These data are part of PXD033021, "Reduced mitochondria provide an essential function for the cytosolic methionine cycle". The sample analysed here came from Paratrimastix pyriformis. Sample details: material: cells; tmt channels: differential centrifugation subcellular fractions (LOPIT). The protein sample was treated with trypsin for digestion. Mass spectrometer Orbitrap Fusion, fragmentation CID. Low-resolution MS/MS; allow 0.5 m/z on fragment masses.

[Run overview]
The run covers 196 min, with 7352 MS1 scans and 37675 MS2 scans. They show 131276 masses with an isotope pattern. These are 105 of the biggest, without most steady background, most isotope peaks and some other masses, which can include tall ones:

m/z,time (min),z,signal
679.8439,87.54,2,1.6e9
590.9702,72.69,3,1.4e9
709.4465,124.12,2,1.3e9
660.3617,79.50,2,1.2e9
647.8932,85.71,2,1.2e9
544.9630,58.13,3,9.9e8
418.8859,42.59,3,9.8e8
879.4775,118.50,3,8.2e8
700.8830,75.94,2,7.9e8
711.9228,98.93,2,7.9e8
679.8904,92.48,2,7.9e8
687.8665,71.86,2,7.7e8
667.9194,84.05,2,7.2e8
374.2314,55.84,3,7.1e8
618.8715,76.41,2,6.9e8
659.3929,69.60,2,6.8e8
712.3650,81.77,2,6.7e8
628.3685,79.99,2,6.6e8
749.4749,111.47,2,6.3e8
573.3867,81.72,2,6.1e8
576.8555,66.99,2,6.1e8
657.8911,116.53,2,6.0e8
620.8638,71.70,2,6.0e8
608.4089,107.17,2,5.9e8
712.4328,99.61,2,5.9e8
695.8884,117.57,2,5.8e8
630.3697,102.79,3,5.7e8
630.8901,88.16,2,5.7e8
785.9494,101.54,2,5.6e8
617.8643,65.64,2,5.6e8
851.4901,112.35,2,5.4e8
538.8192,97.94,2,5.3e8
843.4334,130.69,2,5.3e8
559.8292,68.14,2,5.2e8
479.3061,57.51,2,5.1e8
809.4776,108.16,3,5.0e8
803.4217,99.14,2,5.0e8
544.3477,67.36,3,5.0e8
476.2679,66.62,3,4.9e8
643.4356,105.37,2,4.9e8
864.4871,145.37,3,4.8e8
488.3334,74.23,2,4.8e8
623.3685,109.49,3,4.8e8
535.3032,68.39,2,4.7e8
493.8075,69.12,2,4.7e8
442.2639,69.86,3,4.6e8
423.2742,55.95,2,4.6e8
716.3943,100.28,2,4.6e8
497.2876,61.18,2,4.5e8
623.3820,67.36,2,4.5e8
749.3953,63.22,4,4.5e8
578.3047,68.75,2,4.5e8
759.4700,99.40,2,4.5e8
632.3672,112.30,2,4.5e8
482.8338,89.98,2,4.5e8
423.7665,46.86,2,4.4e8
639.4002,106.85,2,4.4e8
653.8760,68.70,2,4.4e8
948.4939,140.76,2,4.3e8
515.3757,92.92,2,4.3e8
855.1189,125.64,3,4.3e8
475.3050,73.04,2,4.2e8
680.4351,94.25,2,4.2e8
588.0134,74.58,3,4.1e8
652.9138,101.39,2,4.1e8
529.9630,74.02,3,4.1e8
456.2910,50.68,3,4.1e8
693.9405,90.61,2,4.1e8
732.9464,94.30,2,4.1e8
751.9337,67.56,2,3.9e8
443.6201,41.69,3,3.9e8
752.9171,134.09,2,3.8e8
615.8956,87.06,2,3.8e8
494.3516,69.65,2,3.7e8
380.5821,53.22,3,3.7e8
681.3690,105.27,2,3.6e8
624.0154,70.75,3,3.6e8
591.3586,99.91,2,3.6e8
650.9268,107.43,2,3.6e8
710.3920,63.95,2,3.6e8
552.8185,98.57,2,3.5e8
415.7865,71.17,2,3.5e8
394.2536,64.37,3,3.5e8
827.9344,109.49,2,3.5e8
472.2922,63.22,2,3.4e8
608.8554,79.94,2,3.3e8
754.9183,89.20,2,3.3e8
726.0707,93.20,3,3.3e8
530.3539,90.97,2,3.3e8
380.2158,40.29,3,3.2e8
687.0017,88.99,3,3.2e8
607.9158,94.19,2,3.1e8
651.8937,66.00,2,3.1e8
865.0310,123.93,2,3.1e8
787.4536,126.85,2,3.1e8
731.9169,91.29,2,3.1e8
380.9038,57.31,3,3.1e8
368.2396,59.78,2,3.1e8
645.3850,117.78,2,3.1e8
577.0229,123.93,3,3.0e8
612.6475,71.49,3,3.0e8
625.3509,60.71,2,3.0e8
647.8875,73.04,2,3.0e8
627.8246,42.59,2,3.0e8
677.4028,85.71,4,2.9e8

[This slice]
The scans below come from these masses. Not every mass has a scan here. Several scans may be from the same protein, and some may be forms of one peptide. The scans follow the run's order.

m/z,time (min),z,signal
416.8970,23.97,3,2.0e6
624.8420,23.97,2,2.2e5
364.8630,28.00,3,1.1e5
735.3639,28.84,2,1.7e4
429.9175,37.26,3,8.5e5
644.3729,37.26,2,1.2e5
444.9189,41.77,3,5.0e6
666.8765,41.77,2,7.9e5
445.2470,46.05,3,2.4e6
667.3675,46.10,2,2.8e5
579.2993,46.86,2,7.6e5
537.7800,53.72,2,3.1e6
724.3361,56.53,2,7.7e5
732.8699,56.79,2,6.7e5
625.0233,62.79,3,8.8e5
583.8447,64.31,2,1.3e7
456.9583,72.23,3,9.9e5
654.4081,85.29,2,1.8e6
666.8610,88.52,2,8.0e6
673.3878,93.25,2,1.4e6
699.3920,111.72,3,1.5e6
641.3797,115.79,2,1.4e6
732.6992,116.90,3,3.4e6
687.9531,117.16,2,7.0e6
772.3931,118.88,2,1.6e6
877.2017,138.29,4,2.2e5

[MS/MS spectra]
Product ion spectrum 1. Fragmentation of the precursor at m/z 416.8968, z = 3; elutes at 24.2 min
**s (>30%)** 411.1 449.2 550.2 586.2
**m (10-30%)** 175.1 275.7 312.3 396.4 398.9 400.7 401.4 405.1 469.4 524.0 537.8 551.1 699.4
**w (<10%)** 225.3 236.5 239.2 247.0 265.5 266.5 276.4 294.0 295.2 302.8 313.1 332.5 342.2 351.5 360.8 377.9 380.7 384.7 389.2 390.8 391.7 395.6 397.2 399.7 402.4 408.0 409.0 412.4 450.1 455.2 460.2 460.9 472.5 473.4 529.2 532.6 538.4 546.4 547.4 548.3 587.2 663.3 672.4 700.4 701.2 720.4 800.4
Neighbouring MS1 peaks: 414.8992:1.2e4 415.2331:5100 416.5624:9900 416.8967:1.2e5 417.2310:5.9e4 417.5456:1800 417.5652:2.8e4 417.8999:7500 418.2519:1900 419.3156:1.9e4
Best hit: [TMT6plex]-GNAGGLTHHR
Certainty: 99%
Peak assignments: 175.1 (y1), 449.2 (y3), 225.3 (y3(2+)), 550.2 (y4), 275.7 (y4(2+)), 663.3 (y5), 720.4 (y6), 360.8 (y6(2+)), 389.2 (y7(2+)), 529.2 (b4), 586.2 (b5), 699.4 (b6), 800.4 (b7), 400.7 (b7(2+)), 469.4 (b8(2+)), 537.8 (b9(2+)), 455.2 (b3-17), 411.1 (parent-18(3+)), 450.1 (y3 isotope), 551.1 (y4 isotope), 587.2 (b5 isotope), 700.4 (b6 isotope)

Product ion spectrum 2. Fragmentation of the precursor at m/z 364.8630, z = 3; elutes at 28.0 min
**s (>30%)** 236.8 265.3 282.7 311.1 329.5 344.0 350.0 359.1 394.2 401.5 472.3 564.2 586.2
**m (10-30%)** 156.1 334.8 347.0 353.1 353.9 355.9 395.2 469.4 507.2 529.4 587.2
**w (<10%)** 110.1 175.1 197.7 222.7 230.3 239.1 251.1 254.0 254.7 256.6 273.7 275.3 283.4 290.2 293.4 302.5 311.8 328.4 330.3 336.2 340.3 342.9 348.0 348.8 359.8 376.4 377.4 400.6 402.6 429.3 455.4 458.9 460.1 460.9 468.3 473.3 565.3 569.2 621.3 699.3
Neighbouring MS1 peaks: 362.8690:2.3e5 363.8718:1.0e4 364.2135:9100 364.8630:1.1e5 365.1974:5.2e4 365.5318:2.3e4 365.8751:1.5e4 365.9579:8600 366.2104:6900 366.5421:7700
Against scan 1, the neutral mass is about 156.10 Da lighter. Recurring here: that scan's b4, b5, b6 and b8(2+). Shifted by that mass, divided by the ion's charge: that scan's y4 to 394.2 (y3 here), y5 to 507.2 (y4 here), y6 to 564.2 (y5 here), y6(2+) to 282.7 (y5(2+) here), y7(2+) to 311.1 (y6(2+) here).
Best hit: [TMT6plex]-GNAGGLTHH
Certainty: 99%
Peak assignments: 156.1 (y1), 394.2 (y3), 507.2 (y4), 254.0 (y4(2+)), 564.2 (y5), 282.7 (y5(2+)), 621.3 (y6), 311.1 (y6(2+)), 347.0 (y7(2+)), 472.3 (b3), 529.4 (b4), 265.3 (b4(2+)), 586.2 (b5), 699.3 (b6), 350.0 (b6(2+)), 469.4 (b8(2+)), 273.7 (y5-18(2+)), 359.1 (parent-18(3+)), 110.1 (imm H), 395.2 (y3 isotope), 473.3 (b3 isotope), 565.3 (y5 isotope), 587.2 (b5 isotope)

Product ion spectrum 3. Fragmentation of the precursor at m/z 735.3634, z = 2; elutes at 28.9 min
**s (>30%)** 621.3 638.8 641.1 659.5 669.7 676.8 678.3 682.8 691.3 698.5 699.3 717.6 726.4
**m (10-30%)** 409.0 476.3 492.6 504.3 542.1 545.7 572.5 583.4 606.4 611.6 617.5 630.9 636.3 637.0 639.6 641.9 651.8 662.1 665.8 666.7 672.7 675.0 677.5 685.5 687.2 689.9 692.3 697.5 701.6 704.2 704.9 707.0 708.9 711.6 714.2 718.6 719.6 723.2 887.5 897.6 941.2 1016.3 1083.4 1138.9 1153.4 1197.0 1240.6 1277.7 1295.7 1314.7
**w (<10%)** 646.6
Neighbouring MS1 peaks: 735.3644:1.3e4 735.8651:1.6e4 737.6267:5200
Best hit: [TMT6plex]-SHEDAATAAPDR
Certainty: 90%
Peak assignments: 701.6 (y7), 887.5 (y9), 583.4 (b3), 698.5 (b4), 1295.7 (b11), 1277.7 (b11-18), 726.4 (parent-18(2+))

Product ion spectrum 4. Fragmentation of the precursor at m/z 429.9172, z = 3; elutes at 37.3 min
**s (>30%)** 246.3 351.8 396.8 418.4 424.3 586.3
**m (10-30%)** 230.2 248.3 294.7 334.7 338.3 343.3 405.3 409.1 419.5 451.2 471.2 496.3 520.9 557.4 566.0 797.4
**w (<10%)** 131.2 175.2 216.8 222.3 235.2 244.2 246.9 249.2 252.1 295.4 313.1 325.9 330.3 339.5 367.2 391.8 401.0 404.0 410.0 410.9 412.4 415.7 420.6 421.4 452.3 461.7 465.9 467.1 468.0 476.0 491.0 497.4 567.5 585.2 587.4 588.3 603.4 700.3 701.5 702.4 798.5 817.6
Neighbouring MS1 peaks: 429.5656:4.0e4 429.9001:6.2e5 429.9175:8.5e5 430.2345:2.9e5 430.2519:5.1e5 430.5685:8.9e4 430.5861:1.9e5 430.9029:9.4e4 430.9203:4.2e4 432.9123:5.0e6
Best hit: K[TMT6plex]LDNHLYR
Certainty: 95%
Peak assignments: 175.2 (y1), 338.3 (y2), 451.2 (y3), 588.3 (y4), 294.7 (y4(2+)), 702.4 (y5), 351.8 (y5(2+)), 409.1 (y6(2+)), 471.2 (b2), 586.3 (b3), 700.3 (b4), 476.0 (b6(2+)), 557.4 (b7(2+)), 330.3 (a1), 424.3 (parent-18(3+)), 452.3 (y3 isotope), 587.4 (b3 isotope), 701.5 (b4 isotope)

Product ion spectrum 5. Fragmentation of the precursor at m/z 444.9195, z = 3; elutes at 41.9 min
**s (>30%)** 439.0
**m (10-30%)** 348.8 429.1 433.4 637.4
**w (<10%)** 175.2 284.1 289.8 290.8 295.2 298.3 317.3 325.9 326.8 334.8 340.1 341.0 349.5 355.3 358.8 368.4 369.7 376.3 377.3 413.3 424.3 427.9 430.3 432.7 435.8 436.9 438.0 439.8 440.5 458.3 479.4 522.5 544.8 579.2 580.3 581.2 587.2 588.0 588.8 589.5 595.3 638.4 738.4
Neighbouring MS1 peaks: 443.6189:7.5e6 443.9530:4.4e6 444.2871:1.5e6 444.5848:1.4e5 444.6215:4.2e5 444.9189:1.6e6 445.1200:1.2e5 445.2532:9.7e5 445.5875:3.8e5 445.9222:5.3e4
Best hit: [TMT6plex]-GGNHTGFGK[TMT6plex]
Certainty: 99%
Peak assignments: 433.4 (y2), 580.3 (y3), 637.4 (y4), 738.4 (y5), 369.7 (y5(2+)), 458.3 (b3), 595.3 (b4), 298.3 (b4(2+)), 348.8 (b5(2+)), 377.3 (b6(2+)), 429.1 (y6-18(2+)), 439.0 (parent-18(3+)), 581.2 (y3 isotope), 638.4 (y4 isotope)

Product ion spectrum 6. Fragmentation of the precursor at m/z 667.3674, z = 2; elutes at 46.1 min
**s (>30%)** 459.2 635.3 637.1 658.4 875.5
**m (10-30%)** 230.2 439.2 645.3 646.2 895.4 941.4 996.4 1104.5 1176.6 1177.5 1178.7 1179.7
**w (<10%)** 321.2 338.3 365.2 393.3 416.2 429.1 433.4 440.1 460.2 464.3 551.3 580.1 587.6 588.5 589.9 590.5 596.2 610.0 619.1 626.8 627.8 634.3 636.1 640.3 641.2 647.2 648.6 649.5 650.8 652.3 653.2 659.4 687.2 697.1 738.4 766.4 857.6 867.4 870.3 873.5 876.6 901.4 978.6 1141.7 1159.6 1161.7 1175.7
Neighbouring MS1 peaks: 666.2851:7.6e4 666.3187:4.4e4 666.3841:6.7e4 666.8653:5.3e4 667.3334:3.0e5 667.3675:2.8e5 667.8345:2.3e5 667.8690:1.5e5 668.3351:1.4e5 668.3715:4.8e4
Relative to scan 5, this peptide measures about 0.98 Da heavier. The peaks in common include that scan's y2, y3, y4 and y5.
Best hit: [TMT6plex]-GGN[Deamidated]HTGFGK[TMT6plex]
Certainty: 98%
Peak assignments: 433.4 (y2), 580.1 (y3), 637.1 (y4), 738.4 (y5), 875.5 (y6), 459.2 (b3), 596.2 (b4), 901.4 (b7), 416.2 (y2-17), 941.4 (b8-17), 658.4 (parent-18(2+)), 460.2 (b3 isotope), 876.6 (y6 isotope)

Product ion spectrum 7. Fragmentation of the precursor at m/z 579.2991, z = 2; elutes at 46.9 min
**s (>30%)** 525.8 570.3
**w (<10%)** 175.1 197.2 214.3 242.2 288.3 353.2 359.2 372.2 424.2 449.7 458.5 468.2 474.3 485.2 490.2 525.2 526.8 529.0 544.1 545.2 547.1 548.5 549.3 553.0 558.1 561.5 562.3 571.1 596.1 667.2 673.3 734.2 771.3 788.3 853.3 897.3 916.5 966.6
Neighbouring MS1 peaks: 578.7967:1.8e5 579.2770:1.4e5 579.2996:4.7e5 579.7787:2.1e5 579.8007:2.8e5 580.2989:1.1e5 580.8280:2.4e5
Best hit: QIQDQADALR
Certainty: 99%
Peak assignments: 175.1 (y1), 288.3 (y2), 359.2 (y3), 474.3 (y4), 545.2 (y5), 673.3 (y6), 788.3 (y7), 916.5 (y8), 353.2 (b3-17), 596.1 (b5-17), 667.2 (b6-17), 570.3 (parent-18(2+))

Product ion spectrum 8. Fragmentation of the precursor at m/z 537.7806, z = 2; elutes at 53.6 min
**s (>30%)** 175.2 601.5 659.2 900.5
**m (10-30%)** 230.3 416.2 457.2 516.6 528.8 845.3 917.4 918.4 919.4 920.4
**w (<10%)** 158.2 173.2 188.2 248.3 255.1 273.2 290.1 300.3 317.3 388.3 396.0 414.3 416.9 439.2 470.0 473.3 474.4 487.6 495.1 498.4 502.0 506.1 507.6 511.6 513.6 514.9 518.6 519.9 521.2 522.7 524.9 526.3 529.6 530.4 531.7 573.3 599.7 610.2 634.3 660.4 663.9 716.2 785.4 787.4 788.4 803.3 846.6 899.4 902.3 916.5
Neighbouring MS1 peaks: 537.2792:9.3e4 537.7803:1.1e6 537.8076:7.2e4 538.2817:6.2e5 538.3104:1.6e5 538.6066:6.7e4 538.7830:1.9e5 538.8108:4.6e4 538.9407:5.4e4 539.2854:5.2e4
Best hit: [TMT6plex]-WGGAPSDR
Certainty: 70%
Peak assignments: 175.2 (y1), 474.4 (y4), 659.2 (y7), 416.2 (b1), 473.3 (b2), 530.4 (b3), 601.5 (b4), 785.4 (b6), 900.5 (b7), 158.2 (y1-17), 457.2 (y4-17), 388.3 (a1), 573.3 (a4), 528.8 (parent-18(2+)), 660.4 (y7 isotope)

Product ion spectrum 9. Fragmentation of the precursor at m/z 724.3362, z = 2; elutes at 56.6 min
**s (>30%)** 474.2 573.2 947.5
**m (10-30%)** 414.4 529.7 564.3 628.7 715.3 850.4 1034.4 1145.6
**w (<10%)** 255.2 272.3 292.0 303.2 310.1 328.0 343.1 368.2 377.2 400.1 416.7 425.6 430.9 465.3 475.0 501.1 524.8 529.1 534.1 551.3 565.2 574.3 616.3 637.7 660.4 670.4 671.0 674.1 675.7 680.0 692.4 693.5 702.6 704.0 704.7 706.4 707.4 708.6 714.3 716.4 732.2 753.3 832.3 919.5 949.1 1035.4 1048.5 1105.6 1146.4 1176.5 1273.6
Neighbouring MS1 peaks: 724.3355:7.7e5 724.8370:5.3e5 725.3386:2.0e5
Best hit: [Acetyl]-MEPTPPHSDAAPR
Certainty: 99%
Peak assignments: 272.3 (y2), 414.4 (y4), 616.3 (y6), 753.3 (y7), 377.2 (y7(2+)), 850.4 (y8), 425.6 (y8(2+)), 947.5 (y9), 474.2 (y9(2+)), 1048.5 (y10), 1145.6 (y11), 573.2 (y11(2+)), 1034.4 (b9), 1105.6 (b10), 1176.5 (b11), 368.2 (y7-18(2+)), 465.3 (y9-18(2+)), 564.3 (y11-18(2+)), 628.7 (y12-18(2+) or b12-18(2+)), 715.3 (parent-18(2+)), 1035.4 (b9 isotope)

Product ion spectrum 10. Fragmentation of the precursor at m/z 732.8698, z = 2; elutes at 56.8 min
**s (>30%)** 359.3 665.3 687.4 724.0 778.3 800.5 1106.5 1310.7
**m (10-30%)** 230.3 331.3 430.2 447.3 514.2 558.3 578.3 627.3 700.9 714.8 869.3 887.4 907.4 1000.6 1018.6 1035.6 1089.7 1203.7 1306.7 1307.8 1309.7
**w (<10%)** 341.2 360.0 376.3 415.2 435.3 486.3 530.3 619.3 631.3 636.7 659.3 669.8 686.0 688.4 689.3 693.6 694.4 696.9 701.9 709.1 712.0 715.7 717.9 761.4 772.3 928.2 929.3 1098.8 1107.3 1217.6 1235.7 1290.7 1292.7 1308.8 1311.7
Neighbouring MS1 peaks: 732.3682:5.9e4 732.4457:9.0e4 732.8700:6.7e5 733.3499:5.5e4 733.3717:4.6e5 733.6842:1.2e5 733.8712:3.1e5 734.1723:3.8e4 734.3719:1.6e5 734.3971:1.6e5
Best hit: [TMT6plex]-EAQEISMANSR
Certainty: 99%
Peak assignments: 376.3 (y3), 447.3 (y4), 578.3 (y5), 665.3 (y6), 778.3 (y7), 907.4 (y8), 1035.6 (y9), 1106.5 (y10), 359.3 (b1), 558.3 (b3), 687.4 (b4), 800.5 (b5), 887.4 (b6), 1018.6 (b7), 1089.7 (b8), 1203.7 (b9), 1290.7 (b10), 761.4 (y7-17), 1000.6 (b7-18), 331.3 (a1), 530.3 (a3), 659.3 (a4), 430.2 (b2 or y4-17), 724.0 (parent-18(2+)), 688.4 (b4 isotope)

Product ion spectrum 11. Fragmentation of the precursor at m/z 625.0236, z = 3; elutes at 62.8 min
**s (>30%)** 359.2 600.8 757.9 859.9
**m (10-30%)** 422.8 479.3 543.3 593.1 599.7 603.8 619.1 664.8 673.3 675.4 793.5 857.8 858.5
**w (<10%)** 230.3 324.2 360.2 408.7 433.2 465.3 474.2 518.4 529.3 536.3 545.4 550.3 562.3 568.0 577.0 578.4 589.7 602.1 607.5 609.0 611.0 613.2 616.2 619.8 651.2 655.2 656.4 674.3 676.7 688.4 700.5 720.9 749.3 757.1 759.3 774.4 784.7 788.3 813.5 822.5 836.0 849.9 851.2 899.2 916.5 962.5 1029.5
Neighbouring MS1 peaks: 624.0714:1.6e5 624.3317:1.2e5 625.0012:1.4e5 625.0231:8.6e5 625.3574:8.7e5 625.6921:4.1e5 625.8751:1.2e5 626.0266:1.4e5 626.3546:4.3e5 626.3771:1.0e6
Relative to scan 7, the neutral mass is about 715.47 Da heavier. Shared peaks include that scan's y4, y5, y6, y7 and y8.
Best hit: [TMT6plex]-EK[TMT6plex]QIQDQADALR
Certainty: 99%
Peak assignments: 474.2 (y4), 545.4 (y5), 673.3 (y6), 788.3 (y7), 916.5 (y8), 1029.5 (y9), 422.8 (b3(2+)), 479.3 (b4(2+)), 543.3 (b5(2+)), 600.8 (b6(2+)), 664.8 (b7(2+)), 700.5 (b8(2+)), 793.5 (b10(2+)), 849.9 (b11(2+)), 688.4 (a2), 359.2 (y3 or b1), 757.9 (y11(2+) or b9(2+)), 619.1 (parent-18(3+)), 674.3 (y6 isotope)

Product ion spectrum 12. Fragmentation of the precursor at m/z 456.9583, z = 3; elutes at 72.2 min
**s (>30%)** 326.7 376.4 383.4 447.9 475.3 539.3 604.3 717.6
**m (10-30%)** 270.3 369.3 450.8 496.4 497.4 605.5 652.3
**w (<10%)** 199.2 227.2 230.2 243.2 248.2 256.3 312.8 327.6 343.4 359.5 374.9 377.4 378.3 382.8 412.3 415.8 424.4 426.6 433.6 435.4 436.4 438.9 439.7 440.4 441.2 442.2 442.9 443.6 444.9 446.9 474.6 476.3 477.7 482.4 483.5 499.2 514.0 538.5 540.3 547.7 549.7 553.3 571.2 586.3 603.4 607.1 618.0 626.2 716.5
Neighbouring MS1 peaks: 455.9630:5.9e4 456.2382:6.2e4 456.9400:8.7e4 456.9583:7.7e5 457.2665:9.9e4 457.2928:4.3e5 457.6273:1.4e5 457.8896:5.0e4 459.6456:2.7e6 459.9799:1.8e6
Best hit: [TMT6plex]-ATHLLEVK[TMT6plex]
Certainty: 98%
Peak assignments: 376.4 (y1), 475.3 (y2), 604.3 (y3), 717.6 (y4), 539.3 (b3), 270.3 (b3(2+)), 652.3 (b4), 326.7 (b4(2+)), 383.4 (b5(2+)), 447.9 (b6(2+)), 497.4 (b7(2+)), 377.4 (y1 isotope), 476.3 (y2 isotope), 540.3 (b3 isotope), 605.5 (y3 isotope)

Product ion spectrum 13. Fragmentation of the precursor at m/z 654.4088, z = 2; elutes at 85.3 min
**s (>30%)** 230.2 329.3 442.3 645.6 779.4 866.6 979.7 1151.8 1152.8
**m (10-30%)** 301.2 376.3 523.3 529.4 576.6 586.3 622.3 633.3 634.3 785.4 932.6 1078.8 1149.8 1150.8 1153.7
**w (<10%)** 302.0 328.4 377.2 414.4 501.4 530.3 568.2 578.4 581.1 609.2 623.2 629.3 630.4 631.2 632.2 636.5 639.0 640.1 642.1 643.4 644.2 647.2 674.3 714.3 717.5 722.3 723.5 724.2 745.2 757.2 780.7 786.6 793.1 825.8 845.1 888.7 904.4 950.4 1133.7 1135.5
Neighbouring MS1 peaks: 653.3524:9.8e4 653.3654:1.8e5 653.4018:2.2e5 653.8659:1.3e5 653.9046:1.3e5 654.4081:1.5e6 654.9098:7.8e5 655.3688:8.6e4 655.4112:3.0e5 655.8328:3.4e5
Best hit: [TMT6plex]-VISGAQFK[TMT6plex]
Certainty: 99%
Peak assignments: 376.3 (y1), 523.3 (y2), 722.3 (y4), 779.4 (y5), 866.6 (y6), 979.7 (y7), 329.3 (b1), 442.3 (b2), 529.4 (b3), 586.3 (b4), 785.4 (b6), 932.6 (b7), 634.3 (y3-17), 301.2 (a1), 414.4 (a2), 501.4 (a3), 645.6 (parent-18(2+)), 377.2 (y1 isotope), 530.3 (b3 isotope), 723.5 (y4 isotope), 786.6 (b6 isotope)

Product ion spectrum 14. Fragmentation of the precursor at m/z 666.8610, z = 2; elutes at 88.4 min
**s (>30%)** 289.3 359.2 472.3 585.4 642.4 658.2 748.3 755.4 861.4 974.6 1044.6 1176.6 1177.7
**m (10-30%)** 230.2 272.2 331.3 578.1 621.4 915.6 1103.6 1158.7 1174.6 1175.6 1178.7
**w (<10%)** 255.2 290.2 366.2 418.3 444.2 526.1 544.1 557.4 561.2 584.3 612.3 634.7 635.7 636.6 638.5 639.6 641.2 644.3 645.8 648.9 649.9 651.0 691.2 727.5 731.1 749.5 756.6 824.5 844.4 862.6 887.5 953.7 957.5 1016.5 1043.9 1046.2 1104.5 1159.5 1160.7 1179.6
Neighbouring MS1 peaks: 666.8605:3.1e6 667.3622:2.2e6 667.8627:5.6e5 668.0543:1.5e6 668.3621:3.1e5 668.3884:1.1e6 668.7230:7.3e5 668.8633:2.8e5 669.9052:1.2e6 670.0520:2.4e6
Best hit: [TMT6plex]-ELLGLC[Carbamidomethyl]ENR
Certainty: 99%
Peak assignments: 289.3 (y2), 418.3 (y3), 578.1 (y4), 691.2 (y5), 748.3 (y6), 861.4 (y7), 974.6 (y8), 359.2 (b1), 472.3 (b2), 585.4 (b3), 642.4 (b4), 755.4 (b5), 915.6 (b6), 1044.6 (b7), 1158.7 (b8), 272.2 (y2-17), 561.2 (y4-17), 844.4 (y7-17), 957.5 (y8-17), 331.3 (a1), 444.2 (a2), 557.4 (a3), 658.2 (parent-18(2+)), 749.5 (y6 isotope), 756.6 (b5 isotope), 862.6 (y7 isotope), 1159.5 (b8 isotope)

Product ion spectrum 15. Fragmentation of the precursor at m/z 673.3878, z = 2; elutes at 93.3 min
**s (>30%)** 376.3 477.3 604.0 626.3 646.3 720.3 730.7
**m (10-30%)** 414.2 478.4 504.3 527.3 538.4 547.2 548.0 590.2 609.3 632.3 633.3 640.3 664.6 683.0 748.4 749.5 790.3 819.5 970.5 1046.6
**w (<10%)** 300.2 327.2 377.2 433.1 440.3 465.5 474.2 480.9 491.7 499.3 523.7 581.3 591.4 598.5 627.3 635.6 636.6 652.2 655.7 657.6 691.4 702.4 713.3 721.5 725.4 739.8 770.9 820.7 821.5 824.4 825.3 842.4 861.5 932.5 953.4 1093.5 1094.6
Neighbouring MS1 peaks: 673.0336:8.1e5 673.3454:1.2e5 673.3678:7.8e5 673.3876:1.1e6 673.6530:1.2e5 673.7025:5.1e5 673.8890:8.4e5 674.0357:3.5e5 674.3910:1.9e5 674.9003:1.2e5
Best hit: LWNLVSEQK[TMT6plex]
Certainty: 99%
Peak assignments: 376.3 (y1), 504.3 (y2), 633.3 (y3), 720.3 (y4), 819.5 (y5), 932.5 (y6), 1046.6 (y7), 300.2 (b2), 414.2 (b3), 527.3 (b4), 626.3 (b5), 713.3 (b6), 842.4 (b7), 970.5 (b8), 702.4 (y4-18), 609.3 (b5-17), 824.4 (b7-18), 953.4 (b8-17), 499.3 (a4), 664.6 (parent-18(2+)), 377.2 (y1 isotope), 627.3 (b5 isotope), 825.3 (b7-18 isotope)

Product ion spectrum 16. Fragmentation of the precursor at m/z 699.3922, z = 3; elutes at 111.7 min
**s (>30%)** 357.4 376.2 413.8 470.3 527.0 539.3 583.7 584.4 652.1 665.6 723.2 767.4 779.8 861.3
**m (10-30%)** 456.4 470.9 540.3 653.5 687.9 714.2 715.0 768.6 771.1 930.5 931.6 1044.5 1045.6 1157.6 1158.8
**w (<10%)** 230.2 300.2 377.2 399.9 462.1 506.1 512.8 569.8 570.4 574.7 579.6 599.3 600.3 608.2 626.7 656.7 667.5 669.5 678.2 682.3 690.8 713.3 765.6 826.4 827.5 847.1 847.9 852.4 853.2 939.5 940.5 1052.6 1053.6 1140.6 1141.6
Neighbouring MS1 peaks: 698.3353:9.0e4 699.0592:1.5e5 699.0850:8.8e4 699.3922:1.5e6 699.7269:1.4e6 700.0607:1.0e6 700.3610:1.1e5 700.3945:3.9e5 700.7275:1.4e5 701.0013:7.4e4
Best hit: [TMT6plex]-MTHNLLLNYDLYK[TMT6plex]
Certainty: 99%
Peak assignments: 376.2 (y1), 539.3 (y2), 767.4 (y4), 930.5 (y5), 1044.5 (y6), 1157.6 (y7), 599.3 (b3), 300.2 (b3(2+)), 713.3 (b4), 357.4 (b4(2+)), 826.4 (b5), 413.8 (b5(2+)), 939.5 (b6), 470.3 (b6(2+)), 1052.6 (b7), 527.0 (b7(2+)), 583.7 (b8(2+)), 665.6 (b9(2+)), 723.2 (b10(2+)), 779.8 (b11(2+)), 861.3 (b12(2+)), 1140.6 (y7-17), 570.4 (y7-18(2+)), 377.2 (y1 isotope), 540.3 (y2 isotope), 768.6 (y4 isotope), 931.6 (y5 isotope), 940.5 (b6 isotope), 1053.6 (b7 isotope), 1141.6 (y7-17 isotope)

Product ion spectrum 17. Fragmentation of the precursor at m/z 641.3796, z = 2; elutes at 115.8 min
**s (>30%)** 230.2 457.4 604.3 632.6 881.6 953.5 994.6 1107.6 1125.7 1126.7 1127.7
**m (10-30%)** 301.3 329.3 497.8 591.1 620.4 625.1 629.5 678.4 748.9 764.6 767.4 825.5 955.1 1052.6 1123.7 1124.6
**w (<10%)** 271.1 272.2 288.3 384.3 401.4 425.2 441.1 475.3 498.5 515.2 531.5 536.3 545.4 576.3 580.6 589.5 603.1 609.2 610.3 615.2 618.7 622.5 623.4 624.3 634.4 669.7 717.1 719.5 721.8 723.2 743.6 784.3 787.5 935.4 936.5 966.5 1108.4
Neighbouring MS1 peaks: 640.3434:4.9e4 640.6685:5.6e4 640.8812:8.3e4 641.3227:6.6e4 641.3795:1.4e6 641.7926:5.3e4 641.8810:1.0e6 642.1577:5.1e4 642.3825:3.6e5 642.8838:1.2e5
Best hit: [TMT6plex]-VQFYNLLR
Certainty: 99%
Peak assignments: 288.3 (y2), 401.4 (y3), 678.4 (y5), 825.5 (y6), 953.5 (y7), 329.3 (b1), 457.4 (b2), 604.3 (b3), 767.4 (b4), 881.6 (b5), 994.6 (b6), 1107.6 (b7), 271.1 (y2-17), 384.3 (y3-17), 936.5 (y7-17), 301.3 (a1), 632.6 (parent-18(2+))

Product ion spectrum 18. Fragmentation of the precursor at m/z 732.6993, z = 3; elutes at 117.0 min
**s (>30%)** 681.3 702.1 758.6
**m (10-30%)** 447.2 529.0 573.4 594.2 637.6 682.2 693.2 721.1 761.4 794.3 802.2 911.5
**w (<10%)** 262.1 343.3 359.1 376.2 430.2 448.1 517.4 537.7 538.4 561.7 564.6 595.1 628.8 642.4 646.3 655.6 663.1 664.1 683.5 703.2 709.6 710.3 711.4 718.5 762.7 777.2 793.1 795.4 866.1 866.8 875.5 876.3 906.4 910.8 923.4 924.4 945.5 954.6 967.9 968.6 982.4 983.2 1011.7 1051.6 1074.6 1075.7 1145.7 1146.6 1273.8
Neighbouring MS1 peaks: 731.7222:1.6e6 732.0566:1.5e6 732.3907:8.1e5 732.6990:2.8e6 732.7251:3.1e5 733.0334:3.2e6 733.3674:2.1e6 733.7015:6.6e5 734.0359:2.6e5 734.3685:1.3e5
Best hit: [TMT6plex]-IW[Trp->Kynurenin]LDPSEAQEISM[Oxidation]ANSR
Certainty: 80%
Peak assignments: 262.1 (y2), 376.2 (y3), 447.2 (y4), 594.2 (y5), 681.3 (y6), 794.3 (y7), 923.4 (y8), 1051.6 (y9), 561.7 (y10(2+)), 718.5 (y13(2+)), 343.3 (b1), 761.4 (b4), 945.5 (b6), 1074.6 (b7), 1145.7 (b8), 573.4 (b8(2+)), 637.6 (b9(2+)), 702.1 (b10(2+)), 758.6 (b11(2+)), 802.2 (b12(2+)), 875.5 (b13(2+)), 910.8 (b14(2+)), 359.1 (y3-17), 906.4 (y8-17), 448.1 (y4 isotope), 595.1 (y5 isotope), 682.2 (y6 isotope), 795.4 (y7 isotope), 924.4 (y8 isotope), 1075.7 (b7 isotope), 1146.6 (b8 isotope)

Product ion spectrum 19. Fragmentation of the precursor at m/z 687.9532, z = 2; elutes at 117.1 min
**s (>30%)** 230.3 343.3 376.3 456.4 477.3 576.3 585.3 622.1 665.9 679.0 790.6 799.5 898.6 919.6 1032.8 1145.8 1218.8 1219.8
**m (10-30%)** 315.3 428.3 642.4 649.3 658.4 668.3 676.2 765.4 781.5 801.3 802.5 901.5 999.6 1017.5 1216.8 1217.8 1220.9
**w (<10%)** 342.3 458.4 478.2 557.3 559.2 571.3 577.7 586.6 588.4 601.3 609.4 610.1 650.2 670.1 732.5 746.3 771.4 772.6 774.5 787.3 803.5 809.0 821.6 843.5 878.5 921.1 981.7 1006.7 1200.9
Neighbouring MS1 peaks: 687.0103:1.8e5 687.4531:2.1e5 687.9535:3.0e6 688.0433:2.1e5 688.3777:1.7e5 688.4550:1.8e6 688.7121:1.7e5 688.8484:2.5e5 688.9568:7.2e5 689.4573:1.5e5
Best hit: [TMT6plex]-LIETLVTK[TMT6plex]
Certainty: 99%
Peak assignments: 376.3 (y1), 477.3 (y2), 576.3 (y3), 790.6 (y5), 919.6 (y6), 1032.8 (y7), 343.3 (b1), 456.4 (b2), 585.3 (b3), 799.5 (b5), 898.6 (b6), 999.6 (b7), 901.5 (y6-18), 781.5 (b5-18), 981.7 (b7-18), 315.3 (a1), 428.3 (a2), 557.3 (a3), 771.4 (a5), 679.0 (parent-18(2+)), 478.2 (y2 isotope)

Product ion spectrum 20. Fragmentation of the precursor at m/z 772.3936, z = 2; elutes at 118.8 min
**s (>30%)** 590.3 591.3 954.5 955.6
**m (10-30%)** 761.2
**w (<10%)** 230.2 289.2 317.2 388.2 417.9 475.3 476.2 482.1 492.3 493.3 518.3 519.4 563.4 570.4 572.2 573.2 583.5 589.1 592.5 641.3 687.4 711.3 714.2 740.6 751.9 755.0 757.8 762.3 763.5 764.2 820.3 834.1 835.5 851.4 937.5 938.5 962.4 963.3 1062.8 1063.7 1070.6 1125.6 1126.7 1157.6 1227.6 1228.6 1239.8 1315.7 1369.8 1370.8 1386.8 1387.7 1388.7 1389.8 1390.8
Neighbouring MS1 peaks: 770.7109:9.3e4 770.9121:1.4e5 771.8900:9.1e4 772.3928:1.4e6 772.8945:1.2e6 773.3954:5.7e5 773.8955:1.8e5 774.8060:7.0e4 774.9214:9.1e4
Best hit: [TMT6plex]-SASDPFQYLMR
Certainty: 99%
Peak assignments: 954.5 (y7), 317.2 (b1), 388.2 (b2), 475.3 (b3), 590.3 (b4), 962.4 (b7), 1125.6 (b8), 572.2 (b4-18), 763.5 (parent-18(2+)), 591.3 (b4 isotope)

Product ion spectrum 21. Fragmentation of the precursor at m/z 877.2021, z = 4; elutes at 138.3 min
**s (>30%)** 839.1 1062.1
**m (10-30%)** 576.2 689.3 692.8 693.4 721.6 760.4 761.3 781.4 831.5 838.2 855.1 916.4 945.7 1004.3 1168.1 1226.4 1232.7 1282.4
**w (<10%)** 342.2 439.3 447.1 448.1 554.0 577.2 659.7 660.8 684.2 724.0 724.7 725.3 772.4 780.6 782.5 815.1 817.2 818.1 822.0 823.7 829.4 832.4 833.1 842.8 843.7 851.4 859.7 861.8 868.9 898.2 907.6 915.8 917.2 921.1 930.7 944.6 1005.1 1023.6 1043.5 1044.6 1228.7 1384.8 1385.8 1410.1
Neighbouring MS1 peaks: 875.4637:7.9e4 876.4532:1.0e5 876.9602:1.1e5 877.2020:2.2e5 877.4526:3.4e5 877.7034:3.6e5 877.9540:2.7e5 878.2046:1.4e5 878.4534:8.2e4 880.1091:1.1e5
Best hit: [TMT6plex]-TRPGLPAPSPDEIDPSFDPDEVLAAIHTYR
Certainty: 99%
Peak assignments: 439.3 (y3), 576.2 (y4), 689.3 (y5), 760.4 (y6), 831.5 (y7), 944.6 (y8), 1043.5 (y9), 1384.8 (y12), 916.4 (y16(2+)), 851.4 (b6), 554.0 (b9(2+)), 781.4 (b13(2+)), 930.7 (b16(2+)), 1004.3 (b17(2+)), 577.2 (y4 isotope), 832.4 (y7 isotope), 1385.8 (y12 isotope)

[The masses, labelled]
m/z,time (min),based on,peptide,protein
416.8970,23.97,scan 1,[TMT6plex]-GNAGGLTHHR,Large ribosomal subunit protein uL15 (A0ABQ8UV06)
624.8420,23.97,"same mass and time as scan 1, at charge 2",[TMT6plex]-GNAGGLTHHR,Large ribosomal subunit protein uL15 (A0ABQ8UV06)
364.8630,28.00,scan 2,[TMT6plex]-GNAGGLTHH,Large ribosomal subunit protein uL15 (A0ABQ8UV06)
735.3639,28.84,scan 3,[TMT6plex]-SHEDAATAAPDR,Serine/arginine repetitive matrix protein 1 (A0ABQ8UNQ5)
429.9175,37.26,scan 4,K[TMT6plex]LDNHLYR,Ribosomal protein L19 (A0ABQ8U7J0)
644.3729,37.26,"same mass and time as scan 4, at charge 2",K[TMT6plex]LDNHLYR,Ribosomal protein L19 (A0ABQ8U7J0)
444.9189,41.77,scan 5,[TMT6plex]-GGNHTGFGK[TMT6plex],Ribosomal protein L19 (A0ABQ8U7J0)
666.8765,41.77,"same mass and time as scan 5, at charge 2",[TMT6plex]-GGNHTGFGK[TMT6plex],Ribosomal protein L19 (A0ABQ8U7J0)
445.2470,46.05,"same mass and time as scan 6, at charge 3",[TMT6plex]-GGN[Deamidated]HTGFGK[TMT6plex],Ribosomal protein L19 (A0ABQ8U7J0)
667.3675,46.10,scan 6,[TMT6plex]-GGN[Deamidated]HTGFGK[TMT6plex],Ribosomal protein L19 (A0ABQ8U7J0)
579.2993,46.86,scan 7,QIQDQADALR,Ribosomal protein L19 (A0ABQ8U7J0)
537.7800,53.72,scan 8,[TMT6plex]-WGGAPSDR (uncertain),"Serine/arginine repetitive matrix protein 1 (A0ABQ8UNQ5), if the peptide is right"
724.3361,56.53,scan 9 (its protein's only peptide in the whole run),[Acetyl]-MEPTPPHSDAAPR,N(6)-L-threonylcarbamoyladenine synthase (A0ABQ8UVU7) (rests on one peptide)
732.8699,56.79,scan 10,[TMT6plex]-EAQEISMANSR,Ribosomal protein L19 (A0ABQ8U7J0)
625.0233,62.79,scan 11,[TMT6plex]-EK[TMT6plex]QIQDQADALR,Ribosomal protein L19 (A0ABQ8U7J0)
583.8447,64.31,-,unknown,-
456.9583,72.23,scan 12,[TMT6plex]-ATHLLEVK[TMT6plex],Ribosomal protein L19 (A0ABQ8U7J0)
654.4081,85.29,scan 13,[TMT6plex]-VISGAQFK[TMT6plex],Ribosomal protein L19 (A0ABQ8U7J0)
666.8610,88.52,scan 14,[TMT6plex]-ELLGLC[Carbamidomethyl]ENR,Ribosomal protein L19 (A0ABQ8U7J0)
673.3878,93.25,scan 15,LWNLVSEQK[TMT6plex],Large ribosomal subunit protein uL15 (A0ABQ8UV06)
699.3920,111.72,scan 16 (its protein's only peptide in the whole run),[TMT6plex]-MTHNLLLNYDLYK[TMT6plex],histone deacetylase (A0ABQ8URG7) (rests on one peptide)
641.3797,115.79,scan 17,[TMT6plex]-VQFYNLLR,Ribosomal protein L19 (A0ABQ8U7J0)
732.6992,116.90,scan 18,[TMT6plex]-IW[Trp->Kynurenin]LDPSEAQEISM[Oxidation]ANSR (uncertain),"Ribosomal protein L19 (A0ABQ8U7J0), if the peptide is right"
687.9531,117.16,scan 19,[TMT6plex]-LIETLVTK[TMT6plex],Ribosomal protein L19 (A0ABQ8U7J0)
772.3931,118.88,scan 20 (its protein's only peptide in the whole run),[TMT6plex]-SASDPFQYLMR,Haloacid dehalogenase-like hydrolase (A0ABQ8UE70) (rests on one peptide)
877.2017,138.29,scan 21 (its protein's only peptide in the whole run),[TMT6plex]-TRPGLPAPSPDEIDPSFDPDEVLAAIHTYR,Uncharacterized protein (A0ABQ8UFR6) (rests on one peptide)

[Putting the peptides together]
- Scans 1, 2 and 15: 3 peptides of Large ribosomal subunit protein uL15 (PAPYR_1399, A0ABQ8UV06). These scans cover residues 189-198 and 234-242 of its 315 residues.
- Scans 4, 5, 6, 7, 10, 11, 12, 13, 14, 17 and 19: 10 peptides of Ribosomal protein L19 (PAPYR_10548, A0ABQ8U7J0). These scans cover residues 234-241, 507-515, 715-722, 822-829, 841-848, 2243-2253, 2287-2295, 2329-2336 and 2367-2378 of its 2408 residues. Scan 18 may belong here too.